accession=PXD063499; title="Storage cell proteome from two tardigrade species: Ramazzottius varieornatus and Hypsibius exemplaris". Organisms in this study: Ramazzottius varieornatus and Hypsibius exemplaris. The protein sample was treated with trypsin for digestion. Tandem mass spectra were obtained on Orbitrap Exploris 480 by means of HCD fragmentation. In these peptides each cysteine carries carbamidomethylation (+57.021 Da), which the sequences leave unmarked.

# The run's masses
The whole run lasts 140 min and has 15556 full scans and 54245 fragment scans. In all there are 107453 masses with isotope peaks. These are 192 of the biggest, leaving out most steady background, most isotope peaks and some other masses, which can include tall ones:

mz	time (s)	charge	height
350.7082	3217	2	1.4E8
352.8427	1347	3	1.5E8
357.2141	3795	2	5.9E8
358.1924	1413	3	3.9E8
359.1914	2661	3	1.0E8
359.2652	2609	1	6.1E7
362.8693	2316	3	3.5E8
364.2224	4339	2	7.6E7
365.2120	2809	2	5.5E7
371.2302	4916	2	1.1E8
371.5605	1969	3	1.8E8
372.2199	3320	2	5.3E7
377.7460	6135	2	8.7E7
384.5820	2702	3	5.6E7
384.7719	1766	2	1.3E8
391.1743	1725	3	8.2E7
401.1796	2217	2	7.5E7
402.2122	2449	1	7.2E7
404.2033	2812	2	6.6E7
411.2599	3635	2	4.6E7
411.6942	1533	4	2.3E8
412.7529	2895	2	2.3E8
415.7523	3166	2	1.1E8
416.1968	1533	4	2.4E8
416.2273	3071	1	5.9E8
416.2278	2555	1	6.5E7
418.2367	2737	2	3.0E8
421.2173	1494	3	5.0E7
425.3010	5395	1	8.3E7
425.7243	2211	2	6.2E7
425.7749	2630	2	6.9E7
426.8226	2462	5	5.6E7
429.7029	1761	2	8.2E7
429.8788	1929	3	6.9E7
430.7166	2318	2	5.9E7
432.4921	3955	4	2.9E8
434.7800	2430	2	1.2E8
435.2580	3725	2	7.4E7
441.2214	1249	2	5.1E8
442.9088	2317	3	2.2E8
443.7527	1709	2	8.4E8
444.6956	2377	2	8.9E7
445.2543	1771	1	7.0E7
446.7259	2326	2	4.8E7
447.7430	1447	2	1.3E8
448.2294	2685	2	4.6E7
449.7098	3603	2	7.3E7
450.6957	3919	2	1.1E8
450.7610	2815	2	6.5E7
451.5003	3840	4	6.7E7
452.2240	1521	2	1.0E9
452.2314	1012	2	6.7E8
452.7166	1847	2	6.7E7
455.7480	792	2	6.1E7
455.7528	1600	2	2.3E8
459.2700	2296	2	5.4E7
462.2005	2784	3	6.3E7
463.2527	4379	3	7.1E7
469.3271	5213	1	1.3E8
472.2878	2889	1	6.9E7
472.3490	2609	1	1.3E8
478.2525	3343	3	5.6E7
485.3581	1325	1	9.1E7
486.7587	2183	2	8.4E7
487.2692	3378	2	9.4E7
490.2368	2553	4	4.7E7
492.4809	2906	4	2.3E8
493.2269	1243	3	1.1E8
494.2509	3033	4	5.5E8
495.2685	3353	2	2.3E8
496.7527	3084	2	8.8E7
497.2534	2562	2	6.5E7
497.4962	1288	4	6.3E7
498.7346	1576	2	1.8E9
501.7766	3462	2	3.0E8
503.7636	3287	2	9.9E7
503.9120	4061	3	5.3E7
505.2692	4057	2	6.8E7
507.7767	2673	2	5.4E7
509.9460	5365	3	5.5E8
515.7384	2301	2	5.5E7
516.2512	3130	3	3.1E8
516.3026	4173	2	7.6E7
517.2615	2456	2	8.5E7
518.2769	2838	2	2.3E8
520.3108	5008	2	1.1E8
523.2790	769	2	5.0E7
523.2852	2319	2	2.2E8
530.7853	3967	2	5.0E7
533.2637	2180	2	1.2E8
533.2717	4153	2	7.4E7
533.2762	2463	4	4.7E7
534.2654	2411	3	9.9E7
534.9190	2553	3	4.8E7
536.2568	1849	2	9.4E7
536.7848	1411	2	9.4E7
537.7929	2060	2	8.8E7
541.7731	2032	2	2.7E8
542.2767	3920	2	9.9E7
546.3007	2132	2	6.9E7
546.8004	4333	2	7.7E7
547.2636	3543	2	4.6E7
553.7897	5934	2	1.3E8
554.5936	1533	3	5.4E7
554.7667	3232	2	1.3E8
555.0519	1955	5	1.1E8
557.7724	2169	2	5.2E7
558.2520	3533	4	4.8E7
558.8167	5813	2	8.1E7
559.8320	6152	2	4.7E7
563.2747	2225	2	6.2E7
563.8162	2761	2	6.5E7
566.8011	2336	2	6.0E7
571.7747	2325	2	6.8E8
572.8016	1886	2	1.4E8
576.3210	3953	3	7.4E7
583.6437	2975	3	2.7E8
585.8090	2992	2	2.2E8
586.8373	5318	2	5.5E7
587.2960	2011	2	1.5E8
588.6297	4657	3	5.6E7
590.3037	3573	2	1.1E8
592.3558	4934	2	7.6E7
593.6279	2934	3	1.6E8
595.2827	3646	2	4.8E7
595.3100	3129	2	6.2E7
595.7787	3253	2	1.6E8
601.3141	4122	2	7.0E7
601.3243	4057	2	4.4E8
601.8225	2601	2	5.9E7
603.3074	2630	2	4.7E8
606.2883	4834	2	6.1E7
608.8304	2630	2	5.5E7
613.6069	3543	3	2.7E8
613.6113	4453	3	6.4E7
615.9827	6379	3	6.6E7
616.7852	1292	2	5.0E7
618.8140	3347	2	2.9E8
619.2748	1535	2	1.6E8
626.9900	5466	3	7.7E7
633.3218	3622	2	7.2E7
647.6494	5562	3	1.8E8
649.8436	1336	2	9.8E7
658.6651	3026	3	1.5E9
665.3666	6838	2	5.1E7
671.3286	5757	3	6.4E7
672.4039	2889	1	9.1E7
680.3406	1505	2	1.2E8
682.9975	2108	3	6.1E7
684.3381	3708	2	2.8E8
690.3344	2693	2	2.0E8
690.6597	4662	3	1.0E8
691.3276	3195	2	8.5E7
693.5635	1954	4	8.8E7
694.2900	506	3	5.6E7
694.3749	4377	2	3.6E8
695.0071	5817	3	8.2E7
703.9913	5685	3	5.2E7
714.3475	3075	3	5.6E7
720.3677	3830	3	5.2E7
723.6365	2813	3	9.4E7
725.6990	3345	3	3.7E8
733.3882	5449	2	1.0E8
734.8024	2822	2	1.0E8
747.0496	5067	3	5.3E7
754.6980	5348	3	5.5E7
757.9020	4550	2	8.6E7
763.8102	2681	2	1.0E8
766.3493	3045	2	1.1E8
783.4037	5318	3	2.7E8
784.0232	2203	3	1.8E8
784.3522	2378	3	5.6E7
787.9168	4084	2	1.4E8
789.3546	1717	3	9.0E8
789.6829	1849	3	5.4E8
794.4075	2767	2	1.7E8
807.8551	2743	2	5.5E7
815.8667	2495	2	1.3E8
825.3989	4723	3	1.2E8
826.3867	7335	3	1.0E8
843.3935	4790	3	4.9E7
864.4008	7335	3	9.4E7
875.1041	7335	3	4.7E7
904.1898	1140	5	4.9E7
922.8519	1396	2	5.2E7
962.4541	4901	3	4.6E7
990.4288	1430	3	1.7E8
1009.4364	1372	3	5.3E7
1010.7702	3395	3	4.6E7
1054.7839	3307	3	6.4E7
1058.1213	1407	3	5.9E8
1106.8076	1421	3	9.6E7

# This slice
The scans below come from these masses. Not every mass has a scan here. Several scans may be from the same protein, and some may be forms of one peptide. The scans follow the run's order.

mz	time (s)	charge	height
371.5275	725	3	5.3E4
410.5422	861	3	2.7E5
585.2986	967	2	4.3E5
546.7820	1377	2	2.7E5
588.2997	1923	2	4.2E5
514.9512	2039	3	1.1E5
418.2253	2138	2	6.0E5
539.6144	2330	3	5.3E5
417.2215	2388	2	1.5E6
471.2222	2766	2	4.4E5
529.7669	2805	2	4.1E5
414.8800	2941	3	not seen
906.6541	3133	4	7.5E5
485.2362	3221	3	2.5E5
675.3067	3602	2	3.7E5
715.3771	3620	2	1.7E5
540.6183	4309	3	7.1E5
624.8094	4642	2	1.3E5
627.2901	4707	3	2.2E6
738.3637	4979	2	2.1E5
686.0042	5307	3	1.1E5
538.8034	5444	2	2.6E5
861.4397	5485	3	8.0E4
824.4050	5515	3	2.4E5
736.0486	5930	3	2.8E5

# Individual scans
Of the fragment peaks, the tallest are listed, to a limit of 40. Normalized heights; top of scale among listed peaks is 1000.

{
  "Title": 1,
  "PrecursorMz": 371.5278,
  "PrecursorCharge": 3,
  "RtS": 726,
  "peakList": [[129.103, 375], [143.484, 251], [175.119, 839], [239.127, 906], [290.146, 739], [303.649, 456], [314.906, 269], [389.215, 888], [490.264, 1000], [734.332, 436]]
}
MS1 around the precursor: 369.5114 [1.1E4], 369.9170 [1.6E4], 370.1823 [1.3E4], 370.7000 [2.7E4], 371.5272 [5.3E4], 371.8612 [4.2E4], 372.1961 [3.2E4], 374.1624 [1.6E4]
Peptide call: KIHDETVDR
Conf.: 98%
From: PCI domain-containing protein (RvY_07366-1, A0A1D1V1W8)
Peaks accounted for:
ion	m/z
y1	175.119
y2	290.146
y3	389.215
y4	490.264
y6	734.332
b4-NH3^2+	239.127
b5-NH3^2+	303.649

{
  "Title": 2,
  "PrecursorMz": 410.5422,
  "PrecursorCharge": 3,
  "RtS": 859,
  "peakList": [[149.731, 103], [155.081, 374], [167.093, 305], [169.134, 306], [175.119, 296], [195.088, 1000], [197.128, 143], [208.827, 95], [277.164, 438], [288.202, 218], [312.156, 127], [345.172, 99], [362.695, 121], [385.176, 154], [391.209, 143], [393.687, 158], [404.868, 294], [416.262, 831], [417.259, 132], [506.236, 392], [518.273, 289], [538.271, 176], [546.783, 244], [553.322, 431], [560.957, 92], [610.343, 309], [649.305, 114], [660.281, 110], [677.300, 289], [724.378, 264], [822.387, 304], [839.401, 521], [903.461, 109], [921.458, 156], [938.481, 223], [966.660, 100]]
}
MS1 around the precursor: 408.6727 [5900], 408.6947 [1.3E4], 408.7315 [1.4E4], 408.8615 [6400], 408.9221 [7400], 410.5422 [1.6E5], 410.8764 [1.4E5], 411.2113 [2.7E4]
Peptide call: HGPVDNGHQIR
Conf.: 99%
From: Chitin-binding type-2 domain-containing protein (RvY_05937-1, A0A1D1UWU1)
Peaks accounted for:
ion	m/z
y1	175.119
y2	288.202
y3	416.262
y4	553.322
y4^2+	277.164
y5	610.343
y6^2+	362.695
y8	938.481
y9^2+	518.273
y10^2+	546.783
b2	195.088
b4	391.209
b5	506.236
b7	677.300
y7-NH3	822.387
y8-NH3	921.458
y10-NH3^2+	538.271
b7-NH3	660.281
a2	167.093
a7	649.305
precursor-NH3^3+	404.868
int. GP	155.081
int. PV-CO	169.134
int. PV	197.128
int. PVD	312.156

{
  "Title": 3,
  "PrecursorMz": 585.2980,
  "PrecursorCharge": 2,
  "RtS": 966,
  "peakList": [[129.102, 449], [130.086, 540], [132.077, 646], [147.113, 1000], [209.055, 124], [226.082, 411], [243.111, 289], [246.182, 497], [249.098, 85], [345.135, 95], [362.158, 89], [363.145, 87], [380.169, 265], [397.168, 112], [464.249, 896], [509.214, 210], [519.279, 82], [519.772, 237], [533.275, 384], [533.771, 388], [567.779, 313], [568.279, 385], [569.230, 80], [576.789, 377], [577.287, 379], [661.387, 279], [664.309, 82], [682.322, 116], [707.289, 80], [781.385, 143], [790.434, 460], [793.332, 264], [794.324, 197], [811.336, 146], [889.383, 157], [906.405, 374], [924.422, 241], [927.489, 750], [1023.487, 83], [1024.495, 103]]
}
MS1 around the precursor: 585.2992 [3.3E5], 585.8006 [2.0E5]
Peptide call: NQHENTSLVK
Conf.: 99%
From: Large ribosomal subunit protein eL33 (RvY_02498-1, A0A1D1URZ7)
Peaks accounted for:
ion	m/z
y1	147.113
y2	246.182
y6	661.387
y7	790.434
y8	927.489
y8^2+	464.249
b2	243.111
b3	380.169
b4	509.214
b7	811.336
b8	924.422
b9	1023.487
y1-H2O	129.102
y1-NH3	130.086
y9-H2O^2+	519.279
y9-NH3^2+	519.772
b2-NH3	226.082
b3-H2O	362.158
b3-NH3	363.145
b7-H2O	793.332
b7-H2O^2+	397.168
b8-H2O	906.405
precursor-NH3^2+	576.789
precursor-NH3^2+ isotope	577.287
b9 isotope	1024.495

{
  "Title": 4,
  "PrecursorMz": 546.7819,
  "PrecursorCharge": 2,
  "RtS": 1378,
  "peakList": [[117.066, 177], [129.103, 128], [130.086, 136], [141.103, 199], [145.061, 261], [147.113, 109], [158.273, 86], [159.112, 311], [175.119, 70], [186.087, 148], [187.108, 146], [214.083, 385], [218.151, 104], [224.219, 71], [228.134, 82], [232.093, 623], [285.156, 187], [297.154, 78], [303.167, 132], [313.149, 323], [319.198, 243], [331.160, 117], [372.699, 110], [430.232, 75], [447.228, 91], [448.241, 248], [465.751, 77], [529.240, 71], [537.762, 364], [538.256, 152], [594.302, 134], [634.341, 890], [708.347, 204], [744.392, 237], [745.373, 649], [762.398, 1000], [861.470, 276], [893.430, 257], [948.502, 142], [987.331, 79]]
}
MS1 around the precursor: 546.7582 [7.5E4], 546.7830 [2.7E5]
Peptide call: SGSVQSVETAK
Conf.: 99%
From: LsmAD domain-containing protein (RvY_12119, A0A1D1VIB6)
Peaks accounted for:
ion	m/z
y1	147.113
y2	218.151
y3	319.198
y4	448.241
y6	634.341
y7	762.398
y8	861.470
y9	948.502
b2	145.061
b3	232.093
b4	331.160
y1-H2O	129.103
y1-NH3	130.086
y4-H2O	430.232
y7-H2O	744.392
y7-NH3	745.373
y7-H2O^2+	372.699
y9-H2O^2+	465.751
b3-H2O	214.083
b4-H2O	313.149
a2	117.066
a4	303.167
int. SV-CO	159.112
int. SV	187.108
int. VQ	228.134

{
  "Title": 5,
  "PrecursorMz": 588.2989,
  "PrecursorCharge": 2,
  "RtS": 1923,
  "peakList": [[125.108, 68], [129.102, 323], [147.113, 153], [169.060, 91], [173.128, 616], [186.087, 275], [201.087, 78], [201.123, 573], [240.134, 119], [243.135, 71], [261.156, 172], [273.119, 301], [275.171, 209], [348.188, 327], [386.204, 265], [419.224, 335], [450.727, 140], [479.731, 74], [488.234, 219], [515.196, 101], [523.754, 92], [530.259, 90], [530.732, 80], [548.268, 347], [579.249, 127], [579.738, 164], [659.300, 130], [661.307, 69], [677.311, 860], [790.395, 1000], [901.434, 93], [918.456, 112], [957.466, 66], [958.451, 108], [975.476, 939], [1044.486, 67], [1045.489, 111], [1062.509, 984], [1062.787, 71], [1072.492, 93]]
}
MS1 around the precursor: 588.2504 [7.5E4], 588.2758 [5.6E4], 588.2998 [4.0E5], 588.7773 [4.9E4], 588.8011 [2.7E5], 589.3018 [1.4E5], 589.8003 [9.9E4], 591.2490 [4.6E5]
Peptide call: LSGQLEEASNK
Conf.: 99%
From: Aspartate dehydrogenase domain-containing protein (RvY_15731-1, A0A1D1VX33)
Peaks accounted for:
ion	m/z
y1	147.113
y2	261.156
y3	348.188
y4	419.224
y5	548.268
y6	677.311
y7	790.395
y8	918.456
y9	975.476
y10	1062.509
b2	201.123
b4	386.204
y1-H2O	129.102
y5-H2O	530.259
y6-H2O	659.300
y8-NH3	901.434
y8-H2O^2+	450.727
y9-H2O	957.466
y9-NH3	958.451
y9-NH3^2+	479.731
y10-NH3	1045.489
b3-H2O	240.134
a2	173.128
int. GQ	186.087
int. EA	201.087
int. LE	243.135
int. SGQ	273.119

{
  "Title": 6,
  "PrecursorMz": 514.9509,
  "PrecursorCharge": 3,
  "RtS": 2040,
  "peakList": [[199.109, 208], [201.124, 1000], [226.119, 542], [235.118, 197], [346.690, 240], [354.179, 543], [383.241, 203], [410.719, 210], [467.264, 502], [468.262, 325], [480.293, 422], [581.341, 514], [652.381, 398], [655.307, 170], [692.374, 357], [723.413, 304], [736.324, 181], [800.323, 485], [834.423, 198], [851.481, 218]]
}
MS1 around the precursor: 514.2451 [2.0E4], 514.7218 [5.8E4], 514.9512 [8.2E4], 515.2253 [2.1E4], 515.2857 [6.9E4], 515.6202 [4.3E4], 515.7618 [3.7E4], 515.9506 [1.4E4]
Peptide call: LPQQPQQAATPHVK
Conf.: 99%
From: LsmAD domain-containing protein (RvY_12119, A0A1D1VIB6)
Peaks accounted for:
ion	m/z
y3	383.241
y4	480.293
y5	581.341
y6	652.381
y7	723.413
y8	851.481
b4	467.264
b6	692.374
int. TP	199.109
int. PQ	226.119
int. PH	235.118
int. PQQ	354.179

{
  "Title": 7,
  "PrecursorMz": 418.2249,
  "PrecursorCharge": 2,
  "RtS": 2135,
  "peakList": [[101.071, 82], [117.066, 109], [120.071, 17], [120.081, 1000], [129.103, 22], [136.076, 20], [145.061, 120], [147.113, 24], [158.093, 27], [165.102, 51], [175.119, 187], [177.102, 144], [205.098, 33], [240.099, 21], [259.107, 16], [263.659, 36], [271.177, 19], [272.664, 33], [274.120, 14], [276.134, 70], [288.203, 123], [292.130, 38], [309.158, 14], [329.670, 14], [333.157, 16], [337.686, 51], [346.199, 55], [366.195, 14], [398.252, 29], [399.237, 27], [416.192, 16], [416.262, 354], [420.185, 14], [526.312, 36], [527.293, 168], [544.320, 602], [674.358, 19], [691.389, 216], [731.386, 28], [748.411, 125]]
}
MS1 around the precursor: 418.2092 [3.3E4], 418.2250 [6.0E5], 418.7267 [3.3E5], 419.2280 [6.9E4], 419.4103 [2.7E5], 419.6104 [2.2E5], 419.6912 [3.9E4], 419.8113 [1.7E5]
Peptide call: SGFQQIR
Conf.: 99%
From: Chitin-binding type-2 domain-containing protein (RvY_05937-1, A0A1D1UWU1)
Peaks accounted for:
ion	m/z
y1	175.119
y2	288.203
y3	416.262
y4	544.320
y4^2+	272.664
y5	691.389
y5^2+	346.199
y6	748.411
b2	145.061
b3	292.130
b4	420.185
y1-NH3	158.093
y2-NH3	271.177
y3-H2O	398.252
y3-NH3	399.237
y4-H2O	526.312
y4-NH3	527.293
y5-NH3	674.358
y5-NH3^2+	337.686
y6-NH3	731.386
y6-NH3^2+	366.195
b3-H2O	274.120
a2	117.066
int. GF-CO	177.102
int. GF	205.098
int. FQ	276.134
int. GFQ	333.157
Q immonium	101.071
F immonium	120.081

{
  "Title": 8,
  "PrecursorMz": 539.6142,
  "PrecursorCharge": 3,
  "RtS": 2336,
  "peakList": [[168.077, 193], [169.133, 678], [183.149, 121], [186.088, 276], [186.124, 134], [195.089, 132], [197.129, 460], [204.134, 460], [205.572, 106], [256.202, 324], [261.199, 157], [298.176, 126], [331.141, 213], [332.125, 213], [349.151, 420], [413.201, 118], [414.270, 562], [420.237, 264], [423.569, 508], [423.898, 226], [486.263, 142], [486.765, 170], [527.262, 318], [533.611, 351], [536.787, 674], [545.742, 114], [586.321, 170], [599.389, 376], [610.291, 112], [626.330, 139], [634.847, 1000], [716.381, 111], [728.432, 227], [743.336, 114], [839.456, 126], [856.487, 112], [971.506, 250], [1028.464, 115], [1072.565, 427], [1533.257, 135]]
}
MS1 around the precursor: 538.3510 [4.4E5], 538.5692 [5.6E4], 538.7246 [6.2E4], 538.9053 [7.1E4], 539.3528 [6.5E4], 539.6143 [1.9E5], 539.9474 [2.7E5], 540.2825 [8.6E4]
Peptide call: QGYPVTDQEGKPIGK
Conf.: 99%
From: Aminomethyltransferase (RvY_09463-1, A0A1D1V9E5)
Peaks accounted for:
ion	m/z
y2	204.134
y4	414.270
y6	599.389
y7	728.432
y8	856.487
y9^2+	486.263
y10	1072.565
y10^2+	536.787
y11^2+	586.321
y12^2+	634.847
y12^3+	423.569
y13^2+	716.381
b2	186.088
b3	349.151
y2-H2O	186.124
y8-NH3	839.456
y8-NH3^2+	420.237
y12-NH3^2+	626.330
b2-H2O	168.077
b3-H2O	331.141
b3-NH3	332.125
b5-H2O	527.262
b7-H2O	743.336
precursor-H2O^3+	533.611
int. PV-CO	169.133
int. PV	197.129
int. PVT	298.176
int. PVTD	413.201
y9^2+ isotope	486.765

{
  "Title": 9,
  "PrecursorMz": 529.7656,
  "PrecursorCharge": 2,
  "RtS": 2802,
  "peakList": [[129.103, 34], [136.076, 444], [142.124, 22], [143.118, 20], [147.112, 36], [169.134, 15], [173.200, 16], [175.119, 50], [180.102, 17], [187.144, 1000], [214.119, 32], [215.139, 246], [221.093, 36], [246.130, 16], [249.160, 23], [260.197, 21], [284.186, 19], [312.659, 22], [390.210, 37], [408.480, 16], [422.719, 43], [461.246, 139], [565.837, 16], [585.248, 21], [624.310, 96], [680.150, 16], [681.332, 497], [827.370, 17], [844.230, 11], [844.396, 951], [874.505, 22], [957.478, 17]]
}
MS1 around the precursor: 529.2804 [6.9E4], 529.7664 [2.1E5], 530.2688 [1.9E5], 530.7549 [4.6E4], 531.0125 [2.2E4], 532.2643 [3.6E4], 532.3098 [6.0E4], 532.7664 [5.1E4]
Peptide call: TLYGYANTR
Conf.: 98%
From: Chitin-binding type-2 domain-containing protein (RvY_05937-1, A0A1D1UWU1)
Peaks accounted for:
ion	m/z
y1	175.119
y3	390.210
y4	461.246
y5	624.310
y5^2+	312.659
y6	681.332
y7	844.396
y8	957.478
b2	215.139
y7-NH3	827.370
a2	187.144
int. YG	221.093
Y immonium	136.076

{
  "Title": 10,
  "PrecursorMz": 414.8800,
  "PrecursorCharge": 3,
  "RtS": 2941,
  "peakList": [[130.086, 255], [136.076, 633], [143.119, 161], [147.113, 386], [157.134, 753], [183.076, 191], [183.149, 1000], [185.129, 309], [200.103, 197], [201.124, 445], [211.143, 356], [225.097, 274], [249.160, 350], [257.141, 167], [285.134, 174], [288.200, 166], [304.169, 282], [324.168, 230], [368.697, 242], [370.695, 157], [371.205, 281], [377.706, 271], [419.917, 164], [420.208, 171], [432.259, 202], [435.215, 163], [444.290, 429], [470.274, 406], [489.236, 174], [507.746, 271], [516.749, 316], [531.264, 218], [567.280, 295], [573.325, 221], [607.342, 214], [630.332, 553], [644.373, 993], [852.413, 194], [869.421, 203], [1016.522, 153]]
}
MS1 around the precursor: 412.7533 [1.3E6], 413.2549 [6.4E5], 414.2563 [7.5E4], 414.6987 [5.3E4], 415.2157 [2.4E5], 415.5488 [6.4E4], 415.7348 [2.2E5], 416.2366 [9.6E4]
Peptide call: PLYDFHVSHK
Conf.: 99%
From: Aminomethyltransferase (RvY_09463-1, A0A1D1V9E5)
Peaks accounted for:
ion	m/z
y1	147.113
y3	371.205
y4	470.274
y5	607.342
y5^2+	304.169
y6^2+	377.706
y7	869.421
y7^2+	435.215
y8^2+	516.749
b2	211.143
b4	489.236
y1-NH3	130.086
y6-H2O^2+	368.697
y7-NH3	852.413
y8-H2O^2+	507.746
a2	183.149
int. SH	225.097
int. FH-CO	257.141
int. FH	285.134
int. HVS	324.168
Y immonium	136.076

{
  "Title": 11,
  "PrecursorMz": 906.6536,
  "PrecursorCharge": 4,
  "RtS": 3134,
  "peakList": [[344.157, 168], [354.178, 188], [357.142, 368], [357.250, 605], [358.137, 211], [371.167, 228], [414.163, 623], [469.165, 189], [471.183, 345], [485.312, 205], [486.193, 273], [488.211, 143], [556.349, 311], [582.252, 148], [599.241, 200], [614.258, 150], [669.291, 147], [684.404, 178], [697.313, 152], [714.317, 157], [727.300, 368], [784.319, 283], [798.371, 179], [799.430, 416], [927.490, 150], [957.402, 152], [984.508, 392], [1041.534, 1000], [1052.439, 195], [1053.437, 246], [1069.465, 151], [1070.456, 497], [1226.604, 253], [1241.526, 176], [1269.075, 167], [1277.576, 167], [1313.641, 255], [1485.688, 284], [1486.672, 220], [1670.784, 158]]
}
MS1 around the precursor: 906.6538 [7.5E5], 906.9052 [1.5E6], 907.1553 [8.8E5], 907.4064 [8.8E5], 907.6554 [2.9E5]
Peptide call: [Acetyl]-ADQGGQQGGQTPQQNNSSQGQGDSGQGGQDQAQIPK
Conf.: 99%
From: CSD domain-containing protein (RvY_14228, A0A1D1VQK2)
Peaks accounted for:
ion	m/z
y3	357.250
y4	485.312
y5	556.349
y6	684.404
y7	799.430
y8	927.490
y9	984.508
y10	1041.534
y12	1226.604
y13	1313.641
y15	1485.688
y17	1670.784
y25^2+	1277.576
b3	357.142
b4	414.163
b5	471.183
b6	599.241
b7	727.300
b8	784.319
b11	1070.456
y16-H2O^2+	798.371
y25-NH3^2+	1269.075
b11-H2O	1052.439
b11-NH3	1053.437
int. GGQT	344.157
int. PQQ	354.178
int. DQGG	358.137
int. QQN	371.167
int. PQQNNS	669.291

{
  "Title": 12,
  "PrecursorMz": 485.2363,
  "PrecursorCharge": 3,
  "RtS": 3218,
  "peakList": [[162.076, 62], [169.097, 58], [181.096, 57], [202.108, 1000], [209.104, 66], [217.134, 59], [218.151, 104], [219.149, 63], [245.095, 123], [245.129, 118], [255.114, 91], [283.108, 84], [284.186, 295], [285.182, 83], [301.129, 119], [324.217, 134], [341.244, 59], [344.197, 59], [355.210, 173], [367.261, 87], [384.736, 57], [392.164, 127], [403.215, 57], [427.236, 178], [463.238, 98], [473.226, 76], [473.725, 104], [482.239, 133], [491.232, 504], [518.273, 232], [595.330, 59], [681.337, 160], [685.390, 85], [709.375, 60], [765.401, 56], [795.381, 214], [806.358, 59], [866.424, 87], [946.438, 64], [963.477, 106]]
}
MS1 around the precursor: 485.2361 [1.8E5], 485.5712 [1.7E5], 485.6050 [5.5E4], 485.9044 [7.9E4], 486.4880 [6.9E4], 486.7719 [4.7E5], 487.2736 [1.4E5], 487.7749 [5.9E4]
Peptide call: M[Oxidation]PFVPANYYHAK
Conf.: 99%
From: Aminomethyltransferase (RvY_09463-1, A0A1D1V9E5)
Peaks accounted for:
ion	m/z
y2	218.151
y3	355.210
y4	518.273
y5	681.337
y6	795.381
y7	866.424
y8	963.477
y8^2+	482.239
b2	245.095
b3	392.164
b4	491.232
y8-NH3	946.438
y8-NH3^2+	473.725
b2-CH4SO	181.096
b4-CH4SO	427.236
b4-H2O	473.226
a4	463.238
int. PA	169.097
int. HA	209.104
int. PF-CO	217.134
int. PF	245.129
int. YH	301.129
int. PFV	344.197

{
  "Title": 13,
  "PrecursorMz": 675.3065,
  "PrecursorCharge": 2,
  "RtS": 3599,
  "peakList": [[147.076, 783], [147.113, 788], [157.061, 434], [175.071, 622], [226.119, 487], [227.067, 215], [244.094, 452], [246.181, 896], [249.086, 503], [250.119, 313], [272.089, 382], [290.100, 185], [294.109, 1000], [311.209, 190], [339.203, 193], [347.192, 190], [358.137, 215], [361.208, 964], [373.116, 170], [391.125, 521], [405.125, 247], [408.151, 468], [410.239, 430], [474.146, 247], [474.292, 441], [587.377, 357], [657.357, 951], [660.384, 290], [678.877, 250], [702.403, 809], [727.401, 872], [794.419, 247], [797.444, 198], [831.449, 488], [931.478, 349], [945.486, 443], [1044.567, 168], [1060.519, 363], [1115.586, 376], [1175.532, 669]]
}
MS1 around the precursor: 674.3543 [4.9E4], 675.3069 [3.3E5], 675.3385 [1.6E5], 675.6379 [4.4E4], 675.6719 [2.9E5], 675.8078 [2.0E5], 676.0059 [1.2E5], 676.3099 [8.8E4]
Peptide call: SSDDNEDLIDVK
Conf.: 99%
From: Peptidase S1 domain-containing protein (RvY_00902-1, A0A1D1UEE4)
Peaks accounted for:
ion	m/z
y1	147.113
y2	246.181
y3	361.208
y4	474.292
y5	587.377
y6	702.403
y7	831.449
y8	945.486
y9	1060.519
y10	1175.532
b2	175.071
b3	290.100
b4	405.125
b2-H2O	157.061
b3-H2O	272.089
a2	147.076
int. NE	244.094
int. DDNE	474.146

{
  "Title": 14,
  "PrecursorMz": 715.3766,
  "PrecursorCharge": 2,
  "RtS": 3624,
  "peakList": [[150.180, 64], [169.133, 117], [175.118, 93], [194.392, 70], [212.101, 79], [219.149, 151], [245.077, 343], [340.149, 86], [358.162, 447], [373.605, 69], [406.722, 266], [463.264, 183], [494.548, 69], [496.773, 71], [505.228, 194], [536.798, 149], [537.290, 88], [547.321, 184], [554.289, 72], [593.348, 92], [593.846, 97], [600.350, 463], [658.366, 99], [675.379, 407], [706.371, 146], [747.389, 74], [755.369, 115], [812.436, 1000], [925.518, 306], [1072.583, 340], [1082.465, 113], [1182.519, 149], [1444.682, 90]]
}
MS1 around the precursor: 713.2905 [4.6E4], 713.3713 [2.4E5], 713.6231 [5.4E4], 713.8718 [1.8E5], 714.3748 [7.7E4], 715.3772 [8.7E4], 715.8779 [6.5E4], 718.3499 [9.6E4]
Peptide call: EDIFIHQSAITR
Conf.: 99%
From: CSD domain-containing protein (RvY_14228, A0A1D1VQK2)
Peaks accounted for:
ion	m/z
y1	175.118
y5	547.321
y6	675.379
y7	812.436
y7^2+	406.722
y8	925.518
y8^2+	463.264
y9	1072.583
y9^2+	536.798
y10^2+	593.348
b2	245.077
b3	358.162
b4	505.228
b6	755.369
b3-H2O	340.149
precursor-H2O^2+	706.371
y10^2+ isotope	593.846

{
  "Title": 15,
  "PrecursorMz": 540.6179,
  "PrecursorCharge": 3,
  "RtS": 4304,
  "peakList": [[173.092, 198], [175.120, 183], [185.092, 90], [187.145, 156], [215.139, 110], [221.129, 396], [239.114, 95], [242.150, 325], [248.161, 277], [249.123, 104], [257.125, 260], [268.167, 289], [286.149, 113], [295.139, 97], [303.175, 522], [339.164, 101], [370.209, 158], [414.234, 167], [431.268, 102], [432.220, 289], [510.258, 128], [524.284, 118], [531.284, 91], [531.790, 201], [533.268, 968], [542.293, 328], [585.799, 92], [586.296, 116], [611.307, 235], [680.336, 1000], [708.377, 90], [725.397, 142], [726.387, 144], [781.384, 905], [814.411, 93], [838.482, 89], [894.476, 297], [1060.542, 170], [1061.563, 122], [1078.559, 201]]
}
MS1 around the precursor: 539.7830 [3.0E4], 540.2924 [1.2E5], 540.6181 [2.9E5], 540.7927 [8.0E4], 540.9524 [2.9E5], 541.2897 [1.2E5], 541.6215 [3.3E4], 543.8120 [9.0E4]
Peptide call: ATIQQPSLTFTEQR
Conf.: 99%
From: Chitin-binding type-2 domain-containing protein (RvY_05937-1, A0A1D1UWU1)
Peaks accounted for:
ion	m/z
y1	175.120
y2	303.175
y3	432.220
y4	533.268
y5	680.336
y6	781.384
y7	894.476
y9	1078.559
b2	173.092
b4	414.234
b5	542.293
y2-NH3	286.149
y9-H2O	1060.542
b3-H2O	268.167
b5-H2O	524.284
int. PS	185.092
int. TI-CO	187.145
int. TI	215.139
int. TF-CO	221.129
int. IQ	242.150
int. TF	249.123
int. QQ	257.125
int. IQQ	370.209

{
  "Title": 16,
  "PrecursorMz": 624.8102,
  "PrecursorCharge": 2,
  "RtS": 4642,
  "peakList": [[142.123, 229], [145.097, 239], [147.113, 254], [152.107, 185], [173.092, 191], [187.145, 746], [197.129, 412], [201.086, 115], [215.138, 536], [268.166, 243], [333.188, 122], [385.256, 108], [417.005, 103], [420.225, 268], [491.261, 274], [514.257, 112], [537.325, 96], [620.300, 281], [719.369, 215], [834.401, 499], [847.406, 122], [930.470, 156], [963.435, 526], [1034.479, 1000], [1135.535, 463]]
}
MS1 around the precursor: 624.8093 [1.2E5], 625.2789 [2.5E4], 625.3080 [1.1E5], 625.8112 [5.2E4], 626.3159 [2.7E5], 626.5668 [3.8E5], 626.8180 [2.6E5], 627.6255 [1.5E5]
Peptide call: LTAEDVEASWK
Conf.: 99%
From: Angiotensin-converting enzyme (RvY_00850, A0A1D1UF45)
Peaks accounted for:
ion	m/z
y1	147.113
y2	333.188
y3	420.225
y4	491.261
y5	620.300
y6	719.369
y7	834.401
y8	963.435
y9	1034.479
y10	1135.535
b2	215.138
b2-H2O	197.129
b3-H2O	268.166
a2	187.145
int. TA-CO	145.097
int. TA	173.092
int. AE	201.086

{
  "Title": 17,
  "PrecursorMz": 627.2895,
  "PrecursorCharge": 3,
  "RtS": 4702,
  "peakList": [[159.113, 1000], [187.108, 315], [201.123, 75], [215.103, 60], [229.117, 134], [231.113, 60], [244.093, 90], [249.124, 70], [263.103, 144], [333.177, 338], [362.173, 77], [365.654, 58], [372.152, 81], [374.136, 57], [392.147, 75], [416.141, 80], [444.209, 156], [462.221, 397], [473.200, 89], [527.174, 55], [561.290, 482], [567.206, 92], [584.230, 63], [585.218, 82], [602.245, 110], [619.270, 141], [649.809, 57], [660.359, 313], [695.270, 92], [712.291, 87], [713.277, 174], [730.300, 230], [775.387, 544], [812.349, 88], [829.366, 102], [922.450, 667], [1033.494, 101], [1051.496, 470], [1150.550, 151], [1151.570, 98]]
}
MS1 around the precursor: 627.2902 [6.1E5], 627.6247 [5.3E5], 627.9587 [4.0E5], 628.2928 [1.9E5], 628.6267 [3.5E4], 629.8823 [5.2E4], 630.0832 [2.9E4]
Peptide call: SVGDNEQVEFDVVEGEK
Conf.: 99%
From: CSD domain-containing protein (RvY_14228, A0A1D1VQK2)
Peaks accounted for:
ion	m/z
y3	333.177
y4	462.221
y5	561.290
y6	660.359
y7	775.387
y8	922.450
y9	1051.496
y10	1150.550
b2	187.108
b5	473.200
b6	602.245
b7	730.300
b8	829.366
y4-H2O	444.209
y9-H2O	1033.494
b6-H2O	584.230
b6-NH3	585.218
b7-H2O	712.291
b7-NH3	713.277
b8-NH3	812.349
a2	159.113
int. VE-CO	201.123
int. DV	215.103
int. VE	229.117
int. NE	244.093
int. FD	263.103
int. FDV	362.173
int. NEQ	372.152
int. EFD-H2O	374.136
int. EFD	392.147
int. GDNE	416.141

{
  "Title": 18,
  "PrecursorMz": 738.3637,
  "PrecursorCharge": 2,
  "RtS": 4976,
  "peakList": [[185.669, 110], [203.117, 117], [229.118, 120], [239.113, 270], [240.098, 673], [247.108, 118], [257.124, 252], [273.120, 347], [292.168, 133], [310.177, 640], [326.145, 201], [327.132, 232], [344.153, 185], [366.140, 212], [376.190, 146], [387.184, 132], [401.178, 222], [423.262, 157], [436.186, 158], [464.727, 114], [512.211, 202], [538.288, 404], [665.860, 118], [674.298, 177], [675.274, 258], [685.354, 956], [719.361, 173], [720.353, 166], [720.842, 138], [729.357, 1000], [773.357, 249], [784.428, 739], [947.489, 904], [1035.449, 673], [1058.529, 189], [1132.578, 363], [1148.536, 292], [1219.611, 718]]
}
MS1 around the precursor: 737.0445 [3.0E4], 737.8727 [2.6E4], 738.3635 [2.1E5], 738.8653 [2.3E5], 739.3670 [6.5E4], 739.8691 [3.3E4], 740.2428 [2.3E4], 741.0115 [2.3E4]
Peptide call: QQSGQYVFDLYK
Conf.: 99%
From: Chitin-binding type-2 domain-containing protein (RvY_05937-1, A0A1D1UWU1)
Peaks accounted for:
ion	m/z
y2	310.177
y3	423.262
y4	538.288
y5	685.354
y6	784.428
y7	947.489
y9	1132.578
y10	1219.611
b2	257.124
b3	344.153
b4	401.178
y2-H2O	292.168
y8-NH3	1058.529
b2-H2O	239.113
b2-NH3	240.098
b3-H2O	326.145
b3-NH3	327.132
b5-NH3	512.211
b6-H2O	674.298
b6-NH3	675.274
b7-H2O	773.357
b9-H2O	1035.449
b10-H2O	1148.536
precursor-H2O^2+	729.357
int. DL	229.118
int. QSG	273.120
int. FDL	376.190
int. SGQY	436.186

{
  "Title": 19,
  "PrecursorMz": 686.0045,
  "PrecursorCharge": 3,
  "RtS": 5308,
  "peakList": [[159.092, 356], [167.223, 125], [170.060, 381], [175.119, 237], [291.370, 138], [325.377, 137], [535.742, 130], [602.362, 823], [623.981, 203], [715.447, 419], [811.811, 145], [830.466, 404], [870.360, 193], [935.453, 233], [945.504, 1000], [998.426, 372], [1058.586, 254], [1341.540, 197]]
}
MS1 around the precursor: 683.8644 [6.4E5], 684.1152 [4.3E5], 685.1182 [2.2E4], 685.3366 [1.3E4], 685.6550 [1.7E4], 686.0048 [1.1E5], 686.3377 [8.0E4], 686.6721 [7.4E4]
Peptide call: WPQVDEDQIDDIGELKR
Conf.: 99%
From: Density-regulated protein (RvY_18603, A0A1D1W7V3)
Peaks accounted for:
ion	m/z
y1	175.119
y5	602.362
y6	715.447
y7	830.466
y8	945.504
y9	1058.586
y16^2+	935.453
y16^3+	623.981
b7	870.360
b8	998.426
b11	1341.540
W immonium	159.092

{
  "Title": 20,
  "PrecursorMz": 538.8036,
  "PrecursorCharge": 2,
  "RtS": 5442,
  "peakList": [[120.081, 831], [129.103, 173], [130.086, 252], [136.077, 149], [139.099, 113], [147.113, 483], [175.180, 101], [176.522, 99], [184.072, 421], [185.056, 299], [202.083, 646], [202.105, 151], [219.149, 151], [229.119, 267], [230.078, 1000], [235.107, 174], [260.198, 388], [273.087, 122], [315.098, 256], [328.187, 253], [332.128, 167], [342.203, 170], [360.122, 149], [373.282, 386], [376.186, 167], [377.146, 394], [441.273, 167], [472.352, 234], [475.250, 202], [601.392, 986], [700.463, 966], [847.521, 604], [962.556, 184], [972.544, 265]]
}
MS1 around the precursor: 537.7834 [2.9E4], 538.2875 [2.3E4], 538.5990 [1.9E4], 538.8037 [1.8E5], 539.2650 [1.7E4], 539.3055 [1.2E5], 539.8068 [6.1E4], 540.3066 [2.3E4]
Peptide call: NDFVEVLIK
Conf.: 99%
From: LsmAD domain-containing protein (RvY_12119, A0A1D1VIB6)
Peaks accounted for:
ion	m/z
y1	147.113
y2	260.198
y3	373.282
y4	472.352
y5	601.392
y6	700.463
y8	962.556
b2	230.078
b3	377.146
y1-H2O	129.103
y1-NH3	130.086
b3-NH3	360.122
a2	202.083
int. VE	229.119
int. VEV	328.187
int. EVL	342.203
int. FVE	376.186
int. VEVL	441.273
F immonium	120.081

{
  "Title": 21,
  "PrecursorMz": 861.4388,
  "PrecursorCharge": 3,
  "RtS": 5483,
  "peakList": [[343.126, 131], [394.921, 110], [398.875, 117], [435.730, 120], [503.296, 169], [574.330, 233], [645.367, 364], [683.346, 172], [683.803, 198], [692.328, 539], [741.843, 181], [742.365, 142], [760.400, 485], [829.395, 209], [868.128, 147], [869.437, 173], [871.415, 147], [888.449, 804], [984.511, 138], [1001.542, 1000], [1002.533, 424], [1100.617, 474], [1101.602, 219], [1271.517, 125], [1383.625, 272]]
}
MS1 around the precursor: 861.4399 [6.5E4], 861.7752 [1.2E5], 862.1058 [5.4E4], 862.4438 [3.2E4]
Peptide call: IDGLFHSVNNNGDVVLQDAALTNR
Conf.: 90%
From: LsmAD domain-containing protein (RvY_12119, A0A1D1VIB6)
Peaks accounted for:
ion	m/z
y4	503.296
y5	574.330
y6	645.367
y7	760.400
y8	888.449
y9	1001.542
y10	1100.617
b6	683.346
b8	869.437
b13	1383.625
b13^2+	692.328
b14^2+	741.843
y8-NH3	871.415
y8-H2O^2+	435.730
y9-NH3	984.511
b13-NH3^2+	683.803

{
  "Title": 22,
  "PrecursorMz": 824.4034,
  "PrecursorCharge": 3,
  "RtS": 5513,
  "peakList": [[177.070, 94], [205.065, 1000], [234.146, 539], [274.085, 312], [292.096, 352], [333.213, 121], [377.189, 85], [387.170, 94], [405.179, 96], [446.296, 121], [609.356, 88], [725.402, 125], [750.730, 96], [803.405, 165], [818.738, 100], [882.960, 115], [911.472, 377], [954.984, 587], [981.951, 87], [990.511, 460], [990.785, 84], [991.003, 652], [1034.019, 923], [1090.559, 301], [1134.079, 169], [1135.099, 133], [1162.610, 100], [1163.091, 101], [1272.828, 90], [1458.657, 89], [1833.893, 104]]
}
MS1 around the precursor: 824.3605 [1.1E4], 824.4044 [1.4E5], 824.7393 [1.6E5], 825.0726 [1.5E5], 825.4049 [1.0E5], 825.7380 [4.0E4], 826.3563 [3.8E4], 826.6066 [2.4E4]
Peptide call: M[Oxidation]GSLSASGAEDIVERDDLYLVSK
Conf.: 99%
From: LsmAD domain-containing protein (RvY_12119, A0A1D1VIB6)
Peaks accounted for:
ion	m/z
y2	234.146
y3	333.213
y4	446.296
y5	609.356
y12^2+	725.402
y15^2+	882.960
y16^2+	911.472
y17^2+	954.984
y18^2+	990.511
y19^2+	1034.019
y20^2+	1090.559
y21^2+	1134.079
b2	205.065
b3	292.096
b4	405.179
b3-H2O	274.085
b4-H2O	387.170
a2	177.070
a4	377.189
precursor-NH3^3+	818.738

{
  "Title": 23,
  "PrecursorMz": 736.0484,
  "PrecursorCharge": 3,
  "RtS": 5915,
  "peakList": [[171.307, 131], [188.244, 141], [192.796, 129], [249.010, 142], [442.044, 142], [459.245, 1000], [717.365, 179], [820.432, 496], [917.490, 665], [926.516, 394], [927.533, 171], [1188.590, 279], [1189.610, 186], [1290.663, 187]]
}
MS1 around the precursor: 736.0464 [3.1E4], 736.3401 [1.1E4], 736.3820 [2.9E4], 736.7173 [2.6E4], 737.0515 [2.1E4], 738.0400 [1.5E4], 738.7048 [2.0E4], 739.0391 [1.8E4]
Peptide call: LYRPDAPLFDTPPQGYISR
Conf.: 60%
From: Chitin-binding type-2 domain-containing protein (RvY_05937-1, A0A1D1UWU1), if the peptide is right
Peaks accounted for:
ion	m/z
y7	820.432
y8	917.490
y8^2+	459.245
b8	926.516
b10	1188.590

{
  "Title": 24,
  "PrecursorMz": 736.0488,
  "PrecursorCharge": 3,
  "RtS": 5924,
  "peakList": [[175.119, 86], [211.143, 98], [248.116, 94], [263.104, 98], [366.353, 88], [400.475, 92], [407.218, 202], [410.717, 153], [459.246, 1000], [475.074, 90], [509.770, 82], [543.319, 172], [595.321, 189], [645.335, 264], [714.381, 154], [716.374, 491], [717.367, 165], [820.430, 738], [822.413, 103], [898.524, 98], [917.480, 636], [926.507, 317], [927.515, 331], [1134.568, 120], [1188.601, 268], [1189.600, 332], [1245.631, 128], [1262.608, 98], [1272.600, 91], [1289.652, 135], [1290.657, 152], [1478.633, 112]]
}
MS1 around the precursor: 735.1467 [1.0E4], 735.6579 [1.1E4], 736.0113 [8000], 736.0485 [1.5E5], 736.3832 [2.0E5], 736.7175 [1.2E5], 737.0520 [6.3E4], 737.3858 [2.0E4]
Peptide call: LYRPDAPLFDTPPQGYISR
Conf.: 99%
From: Chitin-binding type-2 domain-containing protein (RvY_05937-1, A0A1D1UWU1)
Peaks accounted for:
ion	m/z
y1	175.119
y5	595.321
y7	820.430
y7^2+	410.717
y8	917.480
y8^2+	459.246
y9^2+	509.770
b5	645.335
b6	716.374
b7^2+	407.218
b8	926.507
b10	1188.601
b11	1289.652
y11-H2O	1262.608
int. PL	211.143
int. FD	263.104
b8 isotope	927.515
b10 isotope	1189.600
b11 isotope	1290.657

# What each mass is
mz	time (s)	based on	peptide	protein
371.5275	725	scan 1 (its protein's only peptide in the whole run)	KIHDETVDR	PCI domain-containing protein (A0A1D1V1W8) (rests on one peptide)
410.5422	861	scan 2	HGPVDNGHQIR	Chitin-binding type-2 domain-containing protein (A0A1D1UWU1)
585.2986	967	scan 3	NQHENTSLVK	Large ribosomal subunit protein eL33 (A0A1D1URZ7)
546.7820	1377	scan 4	SGSVQSVETAK	LsmAD domain-containing protein (A0A1D1VIB6)
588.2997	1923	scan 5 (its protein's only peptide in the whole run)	LSGQLEEASNK	Aspartate dehydrogenase domain-containing protein (A0A1D1VX33) (rests on one peptide)
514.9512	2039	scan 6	LPQQPQQAATPHVK	LsmAD domain-containing protein (A0A1D1VIB6)
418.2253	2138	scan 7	SGFQQIR	Chitin-binding type-2 domain-containing protein (A0A1D1UWU1)
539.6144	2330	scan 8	QGYPVTDQEGKPIGK	Aminomethyltransferase (A0A1D1V9E5)
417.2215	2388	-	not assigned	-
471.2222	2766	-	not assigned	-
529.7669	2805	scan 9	TLYGYANTR	Chitin-binding type-2 domain-containing protein (A0A1D1UWU1)
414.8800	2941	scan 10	PLYDFHVSHK	Aminomethyltransferase (A0A1D1V9E5)
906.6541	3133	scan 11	[Acetyl]-ADQGGQQGGQTPQQNNSSQGQGDSGQGGQDQAQIPK	CSD domain-containing protein (A0A1D1VQK2)
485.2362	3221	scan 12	M[Oxidation]PFVPANYYHAK	Aminomethyltransferase (A0A1D1V9E5)
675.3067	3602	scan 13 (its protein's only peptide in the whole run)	SSDDNEDLIDVK	Peptidase S1 domain-containing protein (A0A1D1UEE4) (rests on one peptide)
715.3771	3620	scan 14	EDIFIHQSAITR	CSD domain-containing protein (A0A1D1VQK2)
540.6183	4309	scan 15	ATIQQPSLTFTEQR	Chitin-binding type-2 domain-containing protein (A0A1D1UWU1)
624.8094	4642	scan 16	LTAEDVEASWK	Angiotensin-converting enzyme (A0A1D1UF45)
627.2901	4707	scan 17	SVGDNEQVEFDVVEGEK	CSD domain-containing protein (A0A1D1VQK2)
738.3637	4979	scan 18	QQSGQYVFDLYK	Chitin-binding type-2 domain-containing protein (A0A1D1UWU1)
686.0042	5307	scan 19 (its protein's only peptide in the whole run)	WPQVDEDQIDDIGELKR	Density-regulated protein (A0A1D1W7V3) (rests on one peptide)
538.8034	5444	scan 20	NDFVEVLIK	LsmAD domain-containing protein (A0A1D1VIB6)
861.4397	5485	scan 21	IDGLFHSVNNNGDVVLQDAALTNR	LsmAD domain-containing protein (A0A1D1VIB6)
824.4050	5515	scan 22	M[Oxidation]GSLSASGAEDIVERDDLYLVSK	LsmAD domain-containing protein (A0A1D1VIB6)
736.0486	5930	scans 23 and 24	LYRPDAPLFDTPPQGYISR	Chitin-binding type-2 domain-containing protein (A0A1D1UWU1)

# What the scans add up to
- Scans 2, 7, 9, 15, 18 and 24: 6 peptides of Chitin-binding type-2 domain-containing protein (RvY_05937-1, A0A1D1UWU1). These scans cover residues 82-102, 104-114, 135-146 and 243-270 of its 536 residues. Scan 23 may belong here too.
- Scans 4, 6, 20, 21 and 22: 5 peptides of LsmAD domain-containing protein (RvY_12119, A0A1D1VIB6). These scans cover residues 47-57, 123-178 and 471-484 of its 1142 residues.
- Scans 8, 10 and 12: 3 peptides of Aminomethyltransferase (RvY_09463-1, A0A1D1V9E5). These scans cover residues 55-64, 355-369 and 415-426 of its 431 residues.
- Scans 11, 14 and 17: 3 peptides of CSD domain-containing protein (RvY_14228, A0A1D1VQK2). These scans cover residues 2-37, 67-78 and 87-103 of its 359 residues.